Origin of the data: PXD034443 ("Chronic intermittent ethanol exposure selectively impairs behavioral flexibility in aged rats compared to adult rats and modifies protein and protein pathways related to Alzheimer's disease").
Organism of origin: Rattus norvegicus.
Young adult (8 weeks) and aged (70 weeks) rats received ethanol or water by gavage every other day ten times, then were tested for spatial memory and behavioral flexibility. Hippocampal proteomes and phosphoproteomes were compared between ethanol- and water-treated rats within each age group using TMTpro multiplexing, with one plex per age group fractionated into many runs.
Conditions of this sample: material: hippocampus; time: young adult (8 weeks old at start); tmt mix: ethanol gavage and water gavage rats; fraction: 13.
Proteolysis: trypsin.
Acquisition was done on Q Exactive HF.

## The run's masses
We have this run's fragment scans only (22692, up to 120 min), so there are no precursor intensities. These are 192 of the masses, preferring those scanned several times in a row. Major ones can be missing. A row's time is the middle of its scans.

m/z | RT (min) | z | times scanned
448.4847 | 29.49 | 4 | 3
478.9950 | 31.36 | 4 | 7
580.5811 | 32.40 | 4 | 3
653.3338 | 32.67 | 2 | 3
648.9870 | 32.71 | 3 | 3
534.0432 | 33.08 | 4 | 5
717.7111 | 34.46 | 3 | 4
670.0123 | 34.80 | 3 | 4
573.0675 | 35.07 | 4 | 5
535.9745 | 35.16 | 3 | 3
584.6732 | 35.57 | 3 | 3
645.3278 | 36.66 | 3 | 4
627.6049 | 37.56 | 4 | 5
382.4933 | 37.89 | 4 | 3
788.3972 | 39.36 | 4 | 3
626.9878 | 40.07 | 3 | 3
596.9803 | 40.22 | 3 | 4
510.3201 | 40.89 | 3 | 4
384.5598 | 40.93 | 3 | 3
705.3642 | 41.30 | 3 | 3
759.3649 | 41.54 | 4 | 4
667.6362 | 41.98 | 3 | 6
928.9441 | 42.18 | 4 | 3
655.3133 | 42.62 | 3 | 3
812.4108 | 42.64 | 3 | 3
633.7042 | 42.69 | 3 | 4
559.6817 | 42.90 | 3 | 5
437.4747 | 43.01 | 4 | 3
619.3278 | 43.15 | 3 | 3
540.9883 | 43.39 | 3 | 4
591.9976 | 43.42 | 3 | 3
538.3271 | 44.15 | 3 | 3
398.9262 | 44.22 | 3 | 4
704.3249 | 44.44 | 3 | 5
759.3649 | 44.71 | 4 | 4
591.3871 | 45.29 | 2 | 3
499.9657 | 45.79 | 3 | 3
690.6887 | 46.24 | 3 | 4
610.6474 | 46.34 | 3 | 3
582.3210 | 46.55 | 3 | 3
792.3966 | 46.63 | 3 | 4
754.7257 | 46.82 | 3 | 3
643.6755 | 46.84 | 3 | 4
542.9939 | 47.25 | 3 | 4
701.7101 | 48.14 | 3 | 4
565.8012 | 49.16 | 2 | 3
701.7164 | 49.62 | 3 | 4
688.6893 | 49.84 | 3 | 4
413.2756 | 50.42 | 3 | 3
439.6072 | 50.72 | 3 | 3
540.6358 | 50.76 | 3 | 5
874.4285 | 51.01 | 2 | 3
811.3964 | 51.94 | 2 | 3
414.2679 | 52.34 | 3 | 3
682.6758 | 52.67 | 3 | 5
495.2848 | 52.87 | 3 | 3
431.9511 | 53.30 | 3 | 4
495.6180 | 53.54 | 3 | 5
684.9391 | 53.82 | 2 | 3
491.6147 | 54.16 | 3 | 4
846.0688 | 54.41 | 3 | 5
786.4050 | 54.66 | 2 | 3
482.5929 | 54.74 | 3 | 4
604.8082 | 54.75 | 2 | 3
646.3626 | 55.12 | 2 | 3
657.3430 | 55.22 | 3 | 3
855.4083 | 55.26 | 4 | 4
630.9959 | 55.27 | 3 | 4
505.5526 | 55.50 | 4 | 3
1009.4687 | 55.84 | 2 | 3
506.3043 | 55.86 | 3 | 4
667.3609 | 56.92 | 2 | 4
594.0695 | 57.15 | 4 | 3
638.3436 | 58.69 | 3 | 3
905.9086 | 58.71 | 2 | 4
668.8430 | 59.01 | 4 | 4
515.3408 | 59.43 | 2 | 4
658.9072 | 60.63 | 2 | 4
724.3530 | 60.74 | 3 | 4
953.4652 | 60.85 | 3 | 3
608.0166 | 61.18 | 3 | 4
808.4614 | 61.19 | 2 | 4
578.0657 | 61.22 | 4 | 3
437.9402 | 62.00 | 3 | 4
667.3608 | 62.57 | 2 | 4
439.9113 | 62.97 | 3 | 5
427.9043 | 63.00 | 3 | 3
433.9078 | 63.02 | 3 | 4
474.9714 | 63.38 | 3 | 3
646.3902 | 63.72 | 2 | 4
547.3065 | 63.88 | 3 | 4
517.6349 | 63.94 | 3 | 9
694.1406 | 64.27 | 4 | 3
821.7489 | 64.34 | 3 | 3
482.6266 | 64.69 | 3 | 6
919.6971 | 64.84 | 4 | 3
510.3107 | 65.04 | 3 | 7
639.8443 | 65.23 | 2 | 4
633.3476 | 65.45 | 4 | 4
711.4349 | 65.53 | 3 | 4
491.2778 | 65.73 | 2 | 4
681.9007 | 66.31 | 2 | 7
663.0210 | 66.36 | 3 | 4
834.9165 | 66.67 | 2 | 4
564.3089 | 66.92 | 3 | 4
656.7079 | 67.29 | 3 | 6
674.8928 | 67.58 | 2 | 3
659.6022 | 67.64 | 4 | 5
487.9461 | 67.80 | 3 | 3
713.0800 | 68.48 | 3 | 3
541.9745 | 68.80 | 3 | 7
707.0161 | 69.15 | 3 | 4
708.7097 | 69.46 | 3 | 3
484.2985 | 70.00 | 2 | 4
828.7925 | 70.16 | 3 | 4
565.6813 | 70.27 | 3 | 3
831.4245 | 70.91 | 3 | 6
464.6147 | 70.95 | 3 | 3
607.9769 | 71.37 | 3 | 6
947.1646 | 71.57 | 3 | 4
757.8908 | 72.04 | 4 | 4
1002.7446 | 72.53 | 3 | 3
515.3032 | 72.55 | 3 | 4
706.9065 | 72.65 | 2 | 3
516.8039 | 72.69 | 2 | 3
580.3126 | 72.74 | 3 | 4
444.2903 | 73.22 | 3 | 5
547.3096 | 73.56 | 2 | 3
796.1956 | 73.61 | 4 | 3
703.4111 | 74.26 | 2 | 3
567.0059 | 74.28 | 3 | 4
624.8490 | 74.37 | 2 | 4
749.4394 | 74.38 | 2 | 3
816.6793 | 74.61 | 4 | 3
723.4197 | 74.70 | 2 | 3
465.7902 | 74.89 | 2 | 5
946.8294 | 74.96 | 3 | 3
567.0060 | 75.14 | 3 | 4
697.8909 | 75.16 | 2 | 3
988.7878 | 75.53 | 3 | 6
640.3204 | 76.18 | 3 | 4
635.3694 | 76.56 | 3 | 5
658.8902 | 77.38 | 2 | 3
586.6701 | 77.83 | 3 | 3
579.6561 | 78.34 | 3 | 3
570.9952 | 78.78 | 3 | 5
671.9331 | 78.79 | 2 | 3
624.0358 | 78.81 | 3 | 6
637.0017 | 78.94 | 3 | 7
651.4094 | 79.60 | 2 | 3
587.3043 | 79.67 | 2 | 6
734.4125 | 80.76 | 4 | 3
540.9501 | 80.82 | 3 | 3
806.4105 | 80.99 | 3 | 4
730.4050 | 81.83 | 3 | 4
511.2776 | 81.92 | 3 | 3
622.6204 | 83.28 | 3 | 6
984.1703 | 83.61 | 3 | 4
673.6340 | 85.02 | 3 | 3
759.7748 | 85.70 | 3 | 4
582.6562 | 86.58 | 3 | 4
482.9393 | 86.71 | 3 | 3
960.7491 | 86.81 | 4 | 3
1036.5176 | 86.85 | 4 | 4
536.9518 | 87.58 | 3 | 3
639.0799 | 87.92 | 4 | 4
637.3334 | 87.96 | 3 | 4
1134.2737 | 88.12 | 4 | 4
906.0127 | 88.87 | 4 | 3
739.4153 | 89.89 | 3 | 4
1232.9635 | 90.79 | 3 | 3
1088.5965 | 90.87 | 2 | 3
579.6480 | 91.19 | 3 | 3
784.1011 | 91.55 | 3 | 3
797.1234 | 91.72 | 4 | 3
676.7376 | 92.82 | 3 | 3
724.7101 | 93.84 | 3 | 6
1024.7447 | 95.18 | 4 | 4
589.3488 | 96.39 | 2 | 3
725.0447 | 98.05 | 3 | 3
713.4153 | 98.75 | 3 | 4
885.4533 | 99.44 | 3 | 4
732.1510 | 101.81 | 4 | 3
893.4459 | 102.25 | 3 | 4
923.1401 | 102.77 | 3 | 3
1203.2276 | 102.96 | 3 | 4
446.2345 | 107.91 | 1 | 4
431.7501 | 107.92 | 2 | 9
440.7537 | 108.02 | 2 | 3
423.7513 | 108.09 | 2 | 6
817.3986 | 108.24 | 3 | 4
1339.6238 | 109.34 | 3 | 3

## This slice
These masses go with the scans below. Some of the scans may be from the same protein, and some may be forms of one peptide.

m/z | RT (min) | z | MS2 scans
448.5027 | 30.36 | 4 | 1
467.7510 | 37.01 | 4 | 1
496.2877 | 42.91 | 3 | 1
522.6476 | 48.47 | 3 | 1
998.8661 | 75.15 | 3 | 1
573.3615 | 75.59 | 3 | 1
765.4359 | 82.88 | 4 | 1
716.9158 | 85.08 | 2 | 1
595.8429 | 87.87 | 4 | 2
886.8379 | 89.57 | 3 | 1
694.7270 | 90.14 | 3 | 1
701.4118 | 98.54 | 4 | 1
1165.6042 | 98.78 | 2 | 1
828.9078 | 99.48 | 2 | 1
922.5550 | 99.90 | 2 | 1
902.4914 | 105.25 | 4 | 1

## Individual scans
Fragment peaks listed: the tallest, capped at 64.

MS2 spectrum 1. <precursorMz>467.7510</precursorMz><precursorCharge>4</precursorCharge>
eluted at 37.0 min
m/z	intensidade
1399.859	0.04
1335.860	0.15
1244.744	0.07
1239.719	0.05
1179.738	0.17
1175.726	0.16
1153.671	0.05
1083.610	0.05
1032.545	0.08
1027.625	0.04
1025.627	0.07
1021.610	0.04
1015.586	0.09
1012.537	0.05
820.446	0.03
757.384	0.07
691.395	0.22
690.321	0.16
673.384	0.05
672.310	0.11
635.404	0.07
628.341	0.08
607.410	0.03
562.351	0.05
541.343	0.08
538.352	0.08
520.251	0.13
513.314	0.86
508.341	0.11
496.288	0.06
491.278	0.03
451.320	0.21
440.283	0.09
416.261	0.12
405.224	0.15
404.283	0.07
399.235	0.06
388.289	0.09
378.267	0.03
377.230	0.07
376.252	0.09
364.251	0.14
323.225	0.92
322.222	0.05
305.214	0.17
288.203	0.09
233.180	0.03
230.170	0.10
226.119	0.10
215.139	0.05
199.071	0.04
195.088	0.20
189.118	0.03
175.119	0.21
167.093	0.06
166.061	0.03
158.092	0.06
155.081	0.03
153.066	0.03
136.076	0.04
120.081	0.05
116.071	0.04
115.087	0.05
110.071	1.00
Leading candidate: [+304.2071]-HGPLDTSVEDPQLR
Posterior probability: 99%
Other contenders: none close
Peaks accounted for: 110.071 = imm. H, 513.314 = y4, 175.119 = y1, 305.214 = intact tag, 416.261 = y3, 288.203 = y2, 628.341 = y5, 757.384 = y6, 158.092 = y1-NH3, 399.235 = y3-NH3, 496.288 = y4-NH3, 1012.537 = b7

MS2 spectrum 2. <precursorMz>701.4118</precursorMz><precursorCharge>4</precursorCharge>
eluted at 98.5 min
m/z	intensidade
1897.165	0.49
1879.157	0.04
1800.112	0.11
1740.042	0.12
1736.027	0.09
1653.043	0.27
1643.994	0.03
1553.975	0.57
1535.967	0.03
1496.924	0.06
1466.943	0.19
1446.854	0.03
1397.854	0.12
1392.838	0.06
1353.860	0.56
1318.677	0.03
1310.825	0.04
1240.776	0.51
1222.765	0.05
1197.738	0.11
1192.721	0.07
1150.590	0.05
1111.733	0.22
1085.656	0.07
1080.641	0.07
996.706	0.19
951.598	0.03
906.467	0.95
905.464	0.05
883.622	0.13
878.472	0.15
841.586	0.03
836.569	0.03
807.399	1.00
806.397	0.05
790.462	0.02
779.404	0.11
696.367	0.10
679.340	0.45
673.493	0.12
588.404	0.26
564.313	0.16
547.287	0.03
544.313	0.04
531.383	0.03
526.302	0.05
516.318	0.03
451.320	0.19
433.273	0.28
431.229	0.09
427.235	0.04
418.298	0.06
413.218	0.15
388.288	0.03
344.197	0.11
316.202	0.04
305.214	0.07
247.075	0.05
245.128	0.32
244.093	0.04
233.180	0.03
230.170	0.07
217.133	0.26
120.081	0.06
Leading candidate: [+304.2071]-QMDQVPFVSLIEDLK[+304.2071]K[+304.2071]
Posterior probability: 99%
Other contenders: none close
Peaks accounted for: 807.399 = b4, 906.467 = b5, 1553.975 = y8, 1353.860 = y6, 1240.776 = y5, 1897.165 = y11, 679.340 = b3, 245.128 = int. PF, 433.273 = b1, 1653.043 = y9, 217.133 = int. PF-CO, 1111.733 = y4, 1466.943 = y7, 996.706 = y3, 451.320 = y1, 564.313 = b2, 878.472 = a5, 883.622 = y2, 344.197 = int. VPF, 779.404 = a4, 1800.112 = y10, 431.229 = int. PFVS, 305.214 = intact tag, 120.081 = imm. F, 1150.590 = b7, 1222.765 = y5-H2O, 247.075 = int. MD, 544.313 = int. PFVSL, 244.093 = int. DQ, 1879.157 = y11-H2O, 1535.967 = y8-H2O, 1318.677 = b9-H2O, 547.287 = b2-NH3, 790.462 = int. EDLK[+304.2071]

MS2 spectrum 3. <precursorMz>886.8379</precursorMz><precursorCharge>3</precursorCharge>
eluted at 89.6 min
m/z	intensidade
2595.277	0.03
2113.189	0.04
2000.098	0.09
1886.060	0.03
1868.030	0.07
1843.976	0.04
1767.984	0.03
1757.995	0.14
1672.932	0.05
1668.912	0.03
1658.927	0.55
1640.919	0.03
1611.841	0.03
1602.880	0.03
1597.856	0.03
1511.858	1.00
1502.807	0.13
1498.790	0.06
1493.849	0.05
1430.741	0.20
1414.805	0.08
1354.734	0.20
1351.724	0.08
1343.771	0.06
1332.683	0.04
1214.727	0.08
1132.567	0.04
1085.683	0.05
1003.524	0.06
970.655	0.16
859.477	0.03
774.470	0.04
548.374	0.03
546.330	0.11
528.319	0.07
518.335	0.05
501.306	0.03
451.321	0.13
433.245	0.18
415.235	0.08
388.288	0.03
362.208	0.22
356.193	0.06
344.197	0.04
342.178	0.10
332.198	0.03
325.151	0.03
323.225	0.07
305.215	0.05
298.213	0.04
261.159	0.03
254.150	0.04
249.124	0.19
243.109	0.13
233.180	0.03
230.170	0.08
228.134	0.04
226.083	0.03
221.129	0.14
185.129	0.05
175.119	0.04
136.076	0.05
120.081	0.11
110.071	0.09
Leading candidate: TFLALINQVFPAEEDSK[+304.2071]K[+304.2071]
Posterior probability: 99%
Other contenders: none close
Peaks accounted for: 1511.858 = y8, 1658.927 = y9, 362.208 = b3, 249.124 = b2, 433.245 = b4, 970.655 = y3, 1757.995 = y10, 221.129 = a2, 243.109 = int. NQ, 451.321 = y1, 120.081 = imm. F, 546.330 = b5, 342.178 = int. NQV, 2000.098 = y12, 415.235 = b4-H2O, 1414.805 = y7, 1214.727 = y5, 528.319 = b5-H2O, 1868.030 = y11-H2O, 1343.771 = y6, 356.193 = int. INQ, 518.335 = a5, 1085.683 = y4, 305.215 = intact tag, 1493.849 = y8-H2O, 185.129 = int. LA, 2113.189 = y13, 298.213 = int. LAL, 344.197 = b3-H2O, 228.134 = int. IN, 332.198 = int. FLA, 261.159 = int. FL, 1640.919 = y9-H2O, 1886.060 = y11

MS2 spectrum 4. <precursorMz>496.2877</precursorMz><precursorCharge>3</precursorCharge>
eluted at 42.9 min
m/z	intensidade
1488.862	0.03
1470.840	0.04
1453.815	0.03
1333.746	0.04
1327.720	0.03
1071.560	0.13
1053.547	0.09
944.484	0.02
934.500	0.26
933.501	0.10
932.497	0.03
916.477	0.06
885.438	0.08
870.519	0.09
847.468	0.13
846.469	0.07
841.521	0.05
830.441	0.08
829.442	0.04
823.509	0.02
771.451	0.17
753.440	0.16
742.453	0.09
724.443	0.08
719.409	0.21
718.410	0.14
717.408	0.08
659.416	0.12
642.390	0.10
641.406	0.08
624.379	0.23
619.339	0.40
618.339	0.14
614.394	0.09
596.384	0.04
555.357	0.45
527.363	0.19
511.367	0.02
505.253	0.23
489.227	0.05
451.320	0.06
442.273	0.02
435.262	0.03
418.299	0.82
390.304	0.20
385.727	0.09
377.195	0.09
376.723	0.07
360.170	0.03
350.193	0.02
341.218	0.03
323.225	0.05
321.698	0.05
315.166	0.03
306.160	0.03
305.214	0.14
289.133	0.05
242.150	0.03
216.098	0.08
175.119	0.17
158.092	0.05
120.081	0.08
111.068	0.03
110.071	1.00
Leading candidate: [+304.2071]-LHSQVLQAMR
Posterior probability: 99%
Other contenders: none close
Peaks accounted for: 110.071 = imm. H, 418.299 = b1, 555.357 = b2, 624.379 = b3-H2O, 505.253 = y4, 390.304 = a1, 527.363 = a2, 175.119 = y1, 305.214 = intact tag, 618.339 = y5, 642.390 = b3, 377.195 = y3, 614.394 = a3, 385.727 = b4++, 717.408 = y6, 216.098 = int. SQ, 376.723 = b4-H2O++, 321.698 = b3++, 158.092 = y1-NH3, 289.133 = y2-NH3, 315.166 = int. SQV, 242.150 = int. LQ, 341.218 = int. QVL, 932.497 = y8, 360.170 = y3-NH3, 306.160 = y2, 435.262 = b5++

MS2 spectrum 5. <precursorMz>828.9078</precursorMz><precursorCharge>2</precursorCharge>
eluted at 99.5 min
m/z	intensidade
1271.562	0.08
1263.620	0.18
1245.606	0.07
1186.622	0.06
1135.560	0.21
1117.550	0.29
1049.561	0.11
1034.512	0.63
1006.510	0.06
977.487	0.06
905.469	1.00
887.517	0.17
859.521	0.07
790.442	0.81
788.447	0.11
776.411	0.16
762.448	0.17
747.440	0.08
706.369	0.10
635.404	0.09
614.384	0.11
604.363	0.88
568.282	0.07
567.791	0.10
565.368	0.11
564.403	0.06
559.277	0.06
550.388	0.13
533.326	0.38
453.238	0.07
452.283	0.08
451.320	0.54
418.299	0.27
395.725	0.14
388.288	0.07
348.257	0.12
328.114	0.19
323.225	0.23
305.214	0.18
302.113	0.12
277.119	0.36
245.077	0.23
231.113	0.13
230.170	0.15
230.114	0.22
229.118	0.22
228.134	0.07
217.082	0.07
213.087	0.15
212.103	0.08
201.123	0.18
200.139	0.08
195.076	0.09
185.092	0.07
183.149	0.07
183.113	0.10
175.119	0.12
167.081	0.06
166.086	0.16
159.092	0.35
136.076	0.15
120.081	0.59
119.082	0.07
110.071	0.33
Leading candidate: [+304.2071]-LDAWDETQVEF
Posterior probability: 99%
Other contenders: none close
Peaks accounted for: 905.469 = b5, 604.363 = b3, 790.442 = b4, 1034.512 = b6, 120.081 = imm. F, 533.326 = b2, 277.119 = y2-H2O, 159.092 = imm. W, 1117.550 = b7-H2O, 418.299 = b1, 245.077 = int. DE, 230.114 = int. TQ, 229.118 = int. VE, 1135.560 = b7, 305.214 = intact tag, 201.123 = int. VE-CO, 1263.620 = b8, 762.448 = a4, 166.086 = y1, 302.113 = int. WD, 212.103 = int. TQ-H2O, 200.139 = int. QV-CO, 1245.606 = b8-H2O, 228.134 = int. QV, 217.082 = int. DE-CO, 1006.510 = a6

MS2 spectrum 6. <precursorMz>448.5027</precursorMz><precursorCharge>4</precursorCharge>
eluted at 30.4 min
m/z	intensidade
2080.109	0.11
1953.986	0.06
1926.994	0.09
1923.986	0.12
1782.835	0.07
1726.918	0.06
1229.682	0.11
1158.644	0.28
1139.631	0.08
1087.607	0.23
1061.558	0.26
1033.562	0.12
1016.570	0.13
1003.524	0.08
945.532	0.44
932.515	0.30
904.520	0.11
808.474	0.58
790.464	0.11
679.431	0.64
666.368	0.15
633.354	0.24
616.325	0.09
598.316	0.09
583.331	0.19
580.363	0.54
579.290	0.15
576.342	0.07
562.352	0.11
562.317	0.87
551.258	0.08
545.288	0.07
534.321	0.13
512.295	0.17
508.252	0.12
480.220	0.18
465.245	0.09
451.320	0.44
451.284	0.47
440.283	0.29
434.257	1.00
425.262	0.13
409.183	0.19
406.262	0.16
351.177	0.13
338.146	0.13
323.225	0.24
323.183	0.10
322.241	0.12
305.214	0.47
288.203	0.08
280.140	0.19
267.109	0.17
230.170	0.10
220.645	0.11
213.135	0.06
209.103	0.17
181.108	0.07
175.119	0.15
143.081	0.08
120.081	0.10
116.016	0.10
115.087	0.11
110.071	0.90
Leading candidate: [+304.2071]-EQAAAAHEVEK[+304.2071]
Posterior probability: 99%
Other contenders: none close
Peaks accounted for: 434.257 = b1, 110.071 = imm. H, 562.317 = b2, 679.431 = y3, 808.474 = y4, 580.363 = y2, 305.214 = intact tag, 945.532 = y5, 451.320 = y1, 1158.644 = y8, 633.354 = b3, 1087.607 = y7, 280.140 = int. AAH, 409.183 = int. AAHE, 267.109 = int. HE, 209.103 = int. AH, 406.262 = a1, 534.321 = a2, 1016.570 = y6, 351.177 = int. AAAH, 338.146 = int. AHE, 562.352 = y2-H2O, 1229.682 = y9, 790.464 = y4-H2O, 115.087 = int. AA-CO, 616.325 = b3-NH3, 143.081 = int. AA, 545.288 = b2-NH3, 181.108 = int. AH-CO

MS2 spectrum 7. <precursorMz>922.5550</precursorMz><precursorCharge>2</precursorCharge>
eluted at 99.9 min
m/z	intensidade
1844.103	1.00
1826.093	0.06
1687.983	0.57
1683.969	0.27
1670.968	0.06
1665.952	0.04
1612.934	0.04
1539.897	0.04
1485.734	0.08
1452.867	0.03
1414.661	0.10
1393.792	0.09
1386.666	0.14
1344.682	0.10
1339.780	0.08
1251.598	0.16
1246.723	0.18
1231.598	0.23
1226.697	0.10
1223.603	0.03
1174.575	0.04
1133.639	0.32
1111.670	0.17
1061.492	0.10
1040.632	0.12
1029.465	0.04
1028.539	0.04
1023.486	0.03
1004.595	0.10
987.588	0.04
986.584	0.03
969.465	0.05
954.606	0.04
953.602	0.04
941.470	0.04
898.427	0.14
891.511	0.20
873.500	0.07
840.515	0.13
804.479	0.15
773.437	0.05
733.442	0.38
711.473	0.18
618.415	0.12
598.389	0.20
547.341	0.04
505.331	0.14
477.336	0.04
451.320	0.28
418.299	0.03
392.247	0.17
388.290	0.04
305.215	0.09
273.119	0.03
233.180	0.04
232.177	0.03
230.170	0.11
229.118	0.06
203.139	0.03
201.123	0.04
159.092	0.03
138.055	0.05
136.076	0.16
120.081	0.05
Leading candidate: [+304.2071]-SILDASLELFK[+304.2071]
Posterior probability: 99%
Other contenders: none close
Peaks accounted for: 1844.103 = precursor, 733.442 = b4, 1133.639 = b8, 451.320 = y1, 598.389 = y2, 891.511 = b6, 1246.723 = b9, 711.473 = y3, 1111.670 = y7, 392.247 = b1, 804.479 = b5, 505.331 = b2, 840.515 = y4, 618.415 = b3, 1040.632 = y6, 1004.595 = b7, 1226.697 = y8, 305.215 = intact tag, 1393.792 = b10, 1339.780 = y9, 873.500 = b6-H2O, 229.118 = int. LD, 120.081 = imm. F, 477.336 = a2, 954.606 = y5 isotope, 987.588 = b7-H2O isotope, 201.123 = int. SL, 953.602 = y5, 1452.867 = y10, 986.584 = b7-H2O

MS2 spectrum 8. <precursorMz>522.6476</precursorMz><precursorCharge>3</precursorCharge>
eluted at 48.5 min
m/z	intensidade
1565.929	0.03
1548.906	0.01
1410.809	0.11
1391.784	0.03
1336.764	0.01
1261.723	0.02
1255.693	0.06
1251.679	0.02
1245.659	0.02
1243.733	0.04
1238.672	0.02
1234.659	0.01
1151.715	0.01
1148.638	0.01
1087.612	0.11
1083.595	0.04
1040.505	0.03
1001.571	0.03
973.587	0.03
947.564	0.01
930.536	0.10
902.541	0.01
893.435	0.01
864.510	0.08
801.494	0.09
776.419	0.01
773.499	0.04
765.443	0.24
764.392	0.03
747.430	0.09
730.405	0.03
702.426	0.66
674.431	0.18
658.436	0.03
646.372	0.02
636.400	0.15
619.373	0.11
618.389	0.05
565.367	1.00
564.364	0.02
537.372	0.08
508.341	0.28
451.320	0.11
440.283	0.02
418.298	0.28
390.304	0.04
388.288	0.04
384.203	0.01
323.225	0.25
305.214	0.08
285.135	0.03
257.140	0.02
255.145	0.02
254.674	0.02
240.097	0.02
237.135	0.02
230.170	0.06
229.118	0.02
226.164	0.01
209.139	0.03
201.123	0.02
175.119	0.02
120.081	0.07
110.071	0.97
Leading candidate: [+304.2071]-LFHVEQGK[+304.2071]
Posterior probability: 99%
Other contenders: none close
Peaks accounted for: 565.367 = b2, 110.071 = imm. H, 702.426 = b3, 508.341 = y2, 418.298 = b1, 765.443 = y4, 674.431 = a3, 636.400 = y3, 619.373 = y3-NH3, 451.320 = y1, 930.536 = b5, 801.494 = b4, 747.430 = y4-H2O, 305.214 = intact tag, 537.372 = a2, 864.510 = y5, 120.081 = imm. F, 618.389 = y3-H2O, 390.304 = a1, 773.499 = a4, 1001.571 = y6, 285.135 = int. FH, 1565.929 = precursor, 209.139 = int. HV-CO, 201.123 = int. VE-CO, 237.135 = int. HV, 257.140 = int. FH-CO, 229.118 = int. VE, 254.674 = y2++, 226.164 = y1++, 902.541 = a5, 1148.638 = y7, 384.203 = int. FHV

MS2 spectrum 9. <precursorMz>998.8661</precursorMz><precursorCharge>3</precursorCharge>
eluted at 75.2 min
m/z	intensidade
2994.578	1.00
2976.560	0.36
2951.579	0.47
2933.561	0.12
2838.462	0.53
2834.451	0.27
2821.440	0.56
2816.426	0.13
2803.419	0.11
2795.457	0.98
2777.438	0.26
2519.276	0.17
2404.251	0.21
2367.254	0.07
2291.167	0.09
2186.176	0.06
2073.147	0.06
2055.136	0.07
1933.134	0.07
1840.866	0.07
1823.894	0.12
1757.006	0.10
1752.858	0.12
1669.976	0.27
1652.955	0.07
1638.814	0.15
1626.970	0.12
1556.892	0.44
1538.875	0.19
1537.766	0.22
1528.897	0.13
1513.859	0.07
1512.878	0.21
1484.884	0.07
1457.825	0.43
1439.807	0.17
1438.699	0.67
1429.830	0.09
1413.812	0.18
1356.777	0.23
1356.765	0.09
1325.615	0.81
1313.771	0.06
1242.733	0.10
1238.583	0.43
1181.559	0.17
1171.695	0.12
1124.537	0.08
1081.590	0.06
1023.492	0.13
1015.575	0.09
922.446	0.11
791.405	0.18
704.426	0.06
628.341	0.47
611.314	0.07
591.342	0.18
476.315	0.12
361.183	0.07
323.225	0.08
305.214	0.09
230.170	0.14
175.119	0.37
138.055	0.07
Leading candidate: no peptide assigned

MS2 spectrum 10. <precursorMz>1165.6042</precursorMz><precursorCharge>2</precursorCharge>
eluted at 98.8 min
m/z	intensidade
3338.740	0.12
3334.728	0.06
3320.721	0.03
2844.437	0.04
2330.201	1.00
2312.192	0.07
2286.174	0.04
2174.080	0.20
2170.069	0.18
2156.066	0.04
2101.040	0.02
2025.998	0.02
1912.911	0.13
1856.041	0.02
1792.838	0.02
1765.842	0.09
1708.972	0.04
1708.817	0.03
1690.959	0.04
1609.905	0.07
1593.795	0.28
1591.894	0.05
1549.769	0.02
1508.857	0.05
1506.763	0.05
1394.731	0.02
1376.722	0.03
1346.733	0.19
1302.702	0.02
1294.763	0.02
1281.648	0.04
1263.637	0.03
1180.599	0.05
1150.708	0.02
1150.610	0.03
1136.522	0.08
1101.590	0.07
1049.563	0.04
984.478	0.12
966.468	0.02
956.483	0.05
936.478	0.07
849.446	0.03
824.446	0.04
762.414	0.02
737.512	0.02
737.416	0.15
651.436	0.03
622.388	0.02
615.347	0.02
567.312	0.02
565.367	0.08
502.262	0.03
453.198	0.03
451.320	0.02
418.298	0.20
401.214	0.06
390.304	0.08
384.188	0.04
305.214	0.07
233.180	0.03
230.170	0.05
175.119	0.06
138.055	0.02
Leading candidate: [+304.2071]-LFGDSC[+57.0215]PVTLSSFLTPER
Posterior probability: 99%
Other contenders: none close
Peaks accounted for: 2330.201 = precursor, 1593.795 = y14, 418.298 = b1, 1346.733 = y12, 737.416 = b4, 1912.911 = y17, 984.478 = b6, 1765.842 = y16, 390.304 = a1, 565.367 = b2, 305.214 = intact tag, 936.478 = y8, 175.119 = y1, 401.214 = y3, 1180.599 = b8, 956.483 = a6, 1506.763 = y13, 1281.648 = b9, 384.188 = y3-NH3, 1049.563 = y9, 824.446 = b5, 1150.610 = y10, 502.262 = y4, 1376.722 = b10-H2O, 849.446 = y7, 1708.817 = y15, 1263.637 = b9-H2O, 622.388 = b3, 615.347 = y5, 762.414 = y6, 1394.731 = b10, 966.468 = b6-H2O

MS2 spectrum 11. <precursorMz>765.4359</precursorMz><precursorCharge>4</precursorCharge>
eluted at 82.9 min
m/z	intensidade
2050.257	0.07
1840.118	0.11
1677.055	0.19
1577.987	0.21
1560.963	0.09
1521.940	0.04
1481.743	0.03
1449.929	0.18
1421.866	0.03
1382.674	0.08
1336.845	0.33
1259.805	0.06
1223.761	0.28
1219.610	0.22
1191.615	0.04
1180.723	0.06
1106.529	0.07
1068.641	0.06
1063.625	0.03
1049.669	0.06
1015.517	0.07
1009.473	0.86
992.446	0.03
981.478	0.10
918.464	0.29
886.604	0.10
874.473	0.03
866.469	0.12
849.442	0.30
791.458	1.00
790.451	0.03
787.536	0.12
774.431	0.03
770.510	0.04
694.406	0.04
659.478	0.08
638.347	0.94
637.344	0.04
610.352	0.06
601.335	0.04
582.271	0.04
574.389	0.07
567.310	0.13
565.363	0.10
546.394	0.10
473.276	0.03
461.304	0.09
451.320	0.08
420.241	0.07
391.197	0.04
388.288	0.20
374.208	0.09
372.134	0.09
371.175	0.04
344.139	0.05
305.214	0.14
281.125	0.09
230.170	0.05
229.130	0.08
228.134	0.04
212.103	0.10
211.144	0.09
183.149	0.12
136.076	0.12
Leading candidate: [+304.2071]-DFAPNC[+57.0215]PLYVQILK[+304.2071]PENK[+304.2071]
Posterior probability: 99%
Other contenders: none close
Peaks accounted for: 791.458 = y4, 638.347 = b3, 1009.473 = b6, 1336.845 = y6, 849.442 = b5, 1223.761 = y5, 1219.610 = b8, 1577.987 = y8, 1677.055 = y9, 1449.929 = y7, 305.214 = intact tag, 567.310 = b2, 183.149 = int. PL-CO, 787.536 = int. QILK[+304.2071], 136.076 = imm. Y, 1840.118 = y10, 981.478 = a6, 212.103 = int. PN, 546.394 = int. LK[+304.2071], 565.363 = y2, 1560.963 = y8-NH3, 374.208 = int. PLY, 211.144 = int. PL, 372.134 = int. PNC[+57.0215], 659.478 = int. ILK[+304.2071], 1382.674 = b9, 451.320 = y1, 2050.257 = y12, 420.241 = b1, 1106.529 = b7, 610.352 = a3, 694.406 = y3, 371.175 = int. C[+57.0215]PL, 601.335 = int. PLYVQ, 391.197 = int. YVQ, 582.271 = int. PNC[+57.0215]PL, 228.134 = int. VQ, 1191.615 = a8, 992.446 = b6-NH3, 1481.743 = b10, 473.276 = int. PLYV, 774.431 = y4-NH3

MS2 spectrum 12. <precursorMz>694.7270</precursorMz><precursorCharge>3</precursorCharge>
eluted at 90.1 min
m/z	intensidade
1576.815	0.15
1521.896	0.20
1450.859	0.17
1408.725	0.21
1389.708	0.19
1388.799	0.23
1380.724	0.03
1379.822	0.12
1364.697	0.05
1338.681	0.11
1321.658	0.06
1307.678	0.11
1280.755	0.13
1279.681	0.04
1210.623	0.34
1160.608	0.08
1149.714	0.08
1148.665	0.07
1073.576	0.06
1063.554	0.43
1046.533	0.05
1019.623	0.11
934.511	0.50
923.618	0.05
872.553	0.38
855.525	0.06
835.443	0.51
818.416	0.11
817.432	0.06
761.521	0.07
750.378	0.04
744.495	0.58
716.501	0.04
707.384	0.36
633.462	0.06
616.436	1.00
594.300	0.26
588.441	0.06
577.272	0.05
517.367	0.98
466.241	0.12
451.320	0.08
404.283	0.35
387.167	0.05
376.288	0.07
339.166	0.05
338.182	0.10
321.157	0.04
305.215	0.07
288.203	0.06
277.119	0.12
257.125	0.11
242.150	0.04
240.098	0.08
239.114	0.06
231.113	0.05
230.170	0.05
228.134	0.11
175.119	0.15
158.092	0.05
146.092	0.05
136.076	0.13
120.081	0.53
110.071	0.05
Leading candidate: [+304.2071]-VLVQQFEVQLQQYR
Posterior probability: 99%
Other contenders: none close
Peaks accounted for: 616.436 = b3, 517.367 = b2, 744.495 = b4, 120.081 = imm. F, 835.443 = y6, 934.511 = y7, 1063.554 = y8, 872.553 = b5, 707.384 = y5, 404.283 = b1, 1210.623 = y9, 594.300 = y4, 175.119 = y1, 136.076 = imm. Y, 466.241 = y3, 277.119 = int. FE, 1338.681 = y10, 257.125 = int. QQ, 818.416 = y6-NH3, 228.134 = int. VQ, 1019.623 = b6, 338.182 = y2, 1148.665 = b7, 305.215 = intact tag, 376.288 = a1, 855.525 = b5-NH3, 588.441 = a3, 1321.658 = y10-NH3, 1046.533 = y8-NH3, 577.272 = y4-NH3, 158.092 = y1-NH3, 242.150 = int. QL, 321.157 = y2-NH3, 716.501 = a4

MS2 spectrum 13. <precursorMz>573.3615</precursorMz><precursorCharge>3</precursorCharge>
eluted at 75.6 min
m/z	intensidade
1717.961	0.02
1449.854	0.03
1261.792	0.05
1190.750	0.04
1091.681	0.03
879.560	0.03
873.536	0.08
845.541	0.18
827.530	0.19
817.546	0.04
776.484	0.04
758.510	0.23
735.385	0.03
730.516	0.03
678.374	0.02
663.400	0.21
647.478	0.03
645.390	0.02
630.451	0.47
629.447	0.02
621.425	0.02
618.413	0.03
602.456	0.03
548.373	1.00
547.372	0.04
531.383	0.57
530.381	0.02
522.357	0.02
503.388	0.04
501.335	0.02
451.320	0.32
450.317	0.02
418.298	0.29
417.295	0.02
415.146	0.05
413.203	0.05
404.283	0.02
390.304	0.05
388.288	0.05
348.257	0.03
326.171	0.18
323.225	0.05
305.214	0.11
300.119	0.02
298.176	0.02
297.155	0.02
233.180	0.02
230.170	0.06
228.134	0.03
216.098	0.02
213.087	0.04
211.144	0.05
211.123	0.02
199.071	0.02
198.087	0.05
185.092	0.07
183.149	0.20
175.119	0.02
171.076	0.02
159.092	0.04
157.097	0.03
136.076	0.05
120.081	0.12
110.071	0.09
Leading candidate: [+304.2071]-LIVQSPIDPK[+304.2071]
Posterior probability: 99%
Other contenders: none close
Peaks accounted for: 548.373 = y2, 531.383 = b2, 630.451 = b3, 451.320 = y1, 418.298 = b1, 758.510 = b4, 663.400 = y3, 183.149 = int. PI-CO, 827.530 = b5-H2O, 326.171 = int. PID, 845.541 = b5, 305.214 = intact tag, 873.536 = y5, 185.092 = int. SP, 390.304 = a1, 198.087 = int. QS-H2O, 211.144 = int. PI, 413.203 = int. SPID, 213.087 = int. DP, 776.484 = y4, 503.388 = a2, 817.546 = a5, 157.097 = int. SP-CO, 228.134 = int. VQ, 602.456 = a3, 730.516 = a4, 645.390 = y3-H2O, 298.176 = int. SPI, 216.098 = int. QS

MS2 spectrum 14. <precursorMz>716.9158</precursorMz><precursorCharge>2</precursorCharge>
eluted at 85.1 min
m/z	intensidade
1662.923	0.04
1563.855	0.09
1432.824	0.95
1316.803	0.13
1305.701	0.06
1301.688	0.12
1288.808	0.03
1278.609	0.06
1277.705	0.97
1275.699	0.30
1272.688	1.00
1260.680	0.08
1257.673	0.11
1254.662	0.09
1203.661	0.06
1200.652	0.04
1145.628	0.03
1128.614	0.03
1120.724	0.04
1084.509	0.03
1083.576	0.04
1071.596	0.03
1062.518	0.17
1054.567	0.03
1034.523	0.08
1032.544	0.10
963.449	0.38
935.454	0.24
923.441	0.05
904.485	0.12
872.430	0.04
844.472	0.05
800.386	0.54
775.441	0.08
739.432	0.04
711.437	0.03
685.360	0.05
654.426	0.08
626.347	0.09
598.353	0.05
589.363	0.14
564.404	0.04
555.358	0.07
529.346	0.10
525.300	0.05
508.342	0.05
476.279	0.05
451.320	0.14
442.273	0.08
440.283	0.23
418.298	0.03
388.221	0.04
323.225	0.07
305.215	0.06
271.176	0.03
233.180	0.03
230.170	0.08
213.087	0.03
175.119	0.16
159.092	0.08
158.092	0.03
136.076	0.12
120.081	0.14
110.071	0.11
Leading candidate: [+304.2071]-GNIWEQILR
Posterior probability: 90%
Other contenders: none close
Peaks accounted for: 1432.824 = precursor, 175.119 = y1, 589.363 = b3, 904.485 = b5, 1032.544 = b6, 529.346 = y4, 159.092 = imm. W, 775.441 = b4, 305.215 = intact tag, 476.279 = b2, 844.472 = y6, 158.092 = y1-NH3, 1071.596 = y8, 1054.567 = y8-NH3, 271.176 = y2-NH3, 1145.628 = b7

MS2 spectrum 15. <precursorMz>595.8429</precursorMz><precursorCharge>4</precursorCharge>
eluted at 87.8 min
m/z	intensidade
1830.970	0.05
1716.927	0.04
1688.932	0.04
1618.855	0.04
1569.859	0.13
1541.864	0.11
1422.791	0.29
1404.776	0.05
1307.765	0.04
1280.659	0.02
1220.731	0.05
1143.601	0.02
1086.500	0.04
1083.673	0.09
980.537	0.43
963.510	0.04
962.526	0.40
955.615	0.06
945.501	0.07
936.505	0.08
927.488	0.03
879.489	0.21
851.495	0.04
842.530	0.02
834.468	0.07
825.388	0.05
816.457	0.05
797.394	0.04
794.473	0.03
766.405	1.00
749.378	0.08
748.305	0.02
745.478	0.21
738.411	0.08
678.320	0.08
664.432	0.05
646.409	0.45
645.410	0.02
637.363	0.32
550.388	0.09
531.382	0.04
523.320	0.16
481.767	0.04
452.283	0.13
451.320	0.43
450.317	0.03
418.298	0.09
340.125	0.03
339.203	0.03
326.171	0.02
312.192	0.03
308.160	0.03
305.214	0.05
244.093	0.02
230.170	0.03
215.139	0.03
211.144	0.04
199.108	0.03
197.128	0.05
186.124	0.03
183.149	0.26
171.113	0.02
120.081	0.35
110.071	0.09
Leading candidate: [+304.2071]-ILDVPLQHSDFFNVK[+304.2071]
Posterior probability: 99%
Other contenders: none close
Peaks accounted for: 646.409 = b3, 451.320 = y1, 120.081 = imm. F, 1422.791 = b10, 745.478 = b4, 1569.859 = b11, 1541.864 = a11, 110.071 = imm. H, 1083.673 = b7, 550.388 = y2, 418.298 = b1, 678.320 = int. PLQHSD, 955.615 = b6, 1404.776 = b10-H2O, 1830.970 = b13, 305.214 = intact tag, 664.432 = y3, 1220.731 = b8, 1307.765 = b9, 531.382 = b2, 1688.932 = a12, 1716.927 = b12, 1618.855 = y11-NH3, 339.203 = int. PLQ, 340.125 = int. HSD, 794.473 = y4-NH3, 1280.659 = y8-NH3, 1143.601 = y7-NH3, 842.530 = b5

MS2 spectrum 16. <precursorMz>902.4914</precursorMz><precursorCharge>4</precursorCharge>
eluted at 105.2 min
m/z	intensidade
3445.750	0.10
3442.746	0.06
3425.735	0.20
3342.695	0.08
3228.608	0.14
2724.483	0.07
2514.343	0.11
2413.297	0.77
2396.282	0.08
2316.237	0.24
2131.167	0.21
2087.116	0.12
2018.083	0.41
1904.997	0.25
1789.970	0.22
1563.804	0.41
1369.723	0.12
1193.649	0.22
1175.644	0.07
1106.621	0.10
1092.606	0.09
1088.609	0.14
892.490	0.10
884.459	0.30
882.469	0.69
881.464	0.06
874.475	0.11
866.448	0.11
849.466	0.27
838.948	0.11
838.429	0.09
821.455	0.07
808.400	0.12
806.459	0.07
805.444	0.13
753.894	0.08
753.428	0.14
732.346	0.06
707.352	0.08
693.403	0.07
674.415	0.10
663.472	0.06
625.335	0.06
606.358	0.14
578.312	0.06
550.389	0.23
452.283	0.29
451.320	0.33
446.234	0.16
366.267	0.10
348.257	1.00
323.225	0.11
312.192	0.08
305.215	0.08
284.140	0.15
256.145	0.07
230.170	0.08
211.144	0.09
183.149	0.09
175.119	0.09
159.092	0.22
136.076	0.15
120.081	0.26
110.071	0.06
Leading candidate: [+304.2071]-QLAGMSLTIADLSEVDK[+304.2071]DFIPGLMYIR at M+2
Posterior probability: 90%
Other contenders: none close
Peaks accounted for: 849.466 = y7, 120.081 = imm. F, 136.076 = imm. Y, 1088.609 = b8-H2O, 2087.116 = y15, 874.475 = b6-H2O, 674.415 = b4, 892.490 = b6, 1106.621 = b8, 175.119 = y1, 305.215 = intact tag

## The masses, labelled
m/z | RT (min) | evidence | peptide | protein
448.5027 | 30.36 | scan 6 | [+304.2071]-EQAAAAHEVEK[+304.2071] | Ktn1
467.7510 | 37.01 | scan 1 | [+304.2071]-HGPLDTSVEDPQLR | Agap2
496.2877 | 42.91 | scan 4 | [+304.2071]-LHSQVLQAMR | Ndufaf3
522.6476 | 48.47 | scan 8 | [+304.2071]-LFHVEQGK[+304.2071] | Asrgl1
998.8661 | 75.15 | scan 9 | not assigned | -
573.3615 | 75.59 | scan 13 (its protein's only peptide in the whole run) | [+304.2071]-LIVQSPIDPK[+304.2071] | Txnl4b (rests on one peptide)
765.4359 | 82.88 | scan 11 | [+304.2071]-DFAPNC[+57.0215]PLYVQILK[+304.2071]PENK[+304.2071] | Kcnt2 (or a close relative)
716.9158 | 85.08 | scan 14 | [+304.2071]-GNIWEQILR | Kcnt2
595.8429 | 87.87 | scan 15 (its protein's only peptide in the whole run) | [+304.2071]-ILDVPLQHSDFFNVK[+304.2071] | Mrps2 (rests on one peptide)
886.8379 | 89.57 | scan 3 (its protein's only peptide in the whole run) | TFLALINQVFPAEEDSK[+304.2071]K[+304.2071] | Myo6 (rests on one peptide)
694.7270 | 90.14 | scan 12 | [+304.2071]-VLVQQFEVQLQQYR | Nup58
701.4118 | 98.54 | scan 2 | [+304.2071]-QMDQVPFVSLIEDLK[+304.2071]K[+304.2071] | Ktn1
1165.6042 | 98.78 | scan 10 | [+304.2071]-LFGDSC[+57.0215]PVTLSSFLTPER | Man2c1
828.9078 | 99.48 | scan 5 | [+304.2071]-LDAWDETQVEF | Adap1
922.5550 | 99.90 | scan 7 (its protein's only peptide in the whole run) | [+304.2071]-SILDASLELFK[+304.2071] | Trpv2 (rests on one peptide)
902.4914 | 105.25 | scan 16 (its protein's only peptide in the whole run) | [+304.2071]-QLAGMSLTIADLSEVDK[+304.2071]DFIPGLMYIR at M+2 | Herc2 (rests on one peptide)

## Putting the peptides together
- Scans 2 and 6: 2 peptides of Kinectin 1 (Ktn1, A0A8I6AVJ5). These scans cover residues 662-672 and 788-803 of its 1302 residues.
- Scans 11 and 14: 2 peptides of Potassium channel subfamily T member 2 (Kcnt2, Q6UVM4). These scans cover residues 129-137 and 408-425 of its 1142 residues. 1 of the peptides could also come from a close relative.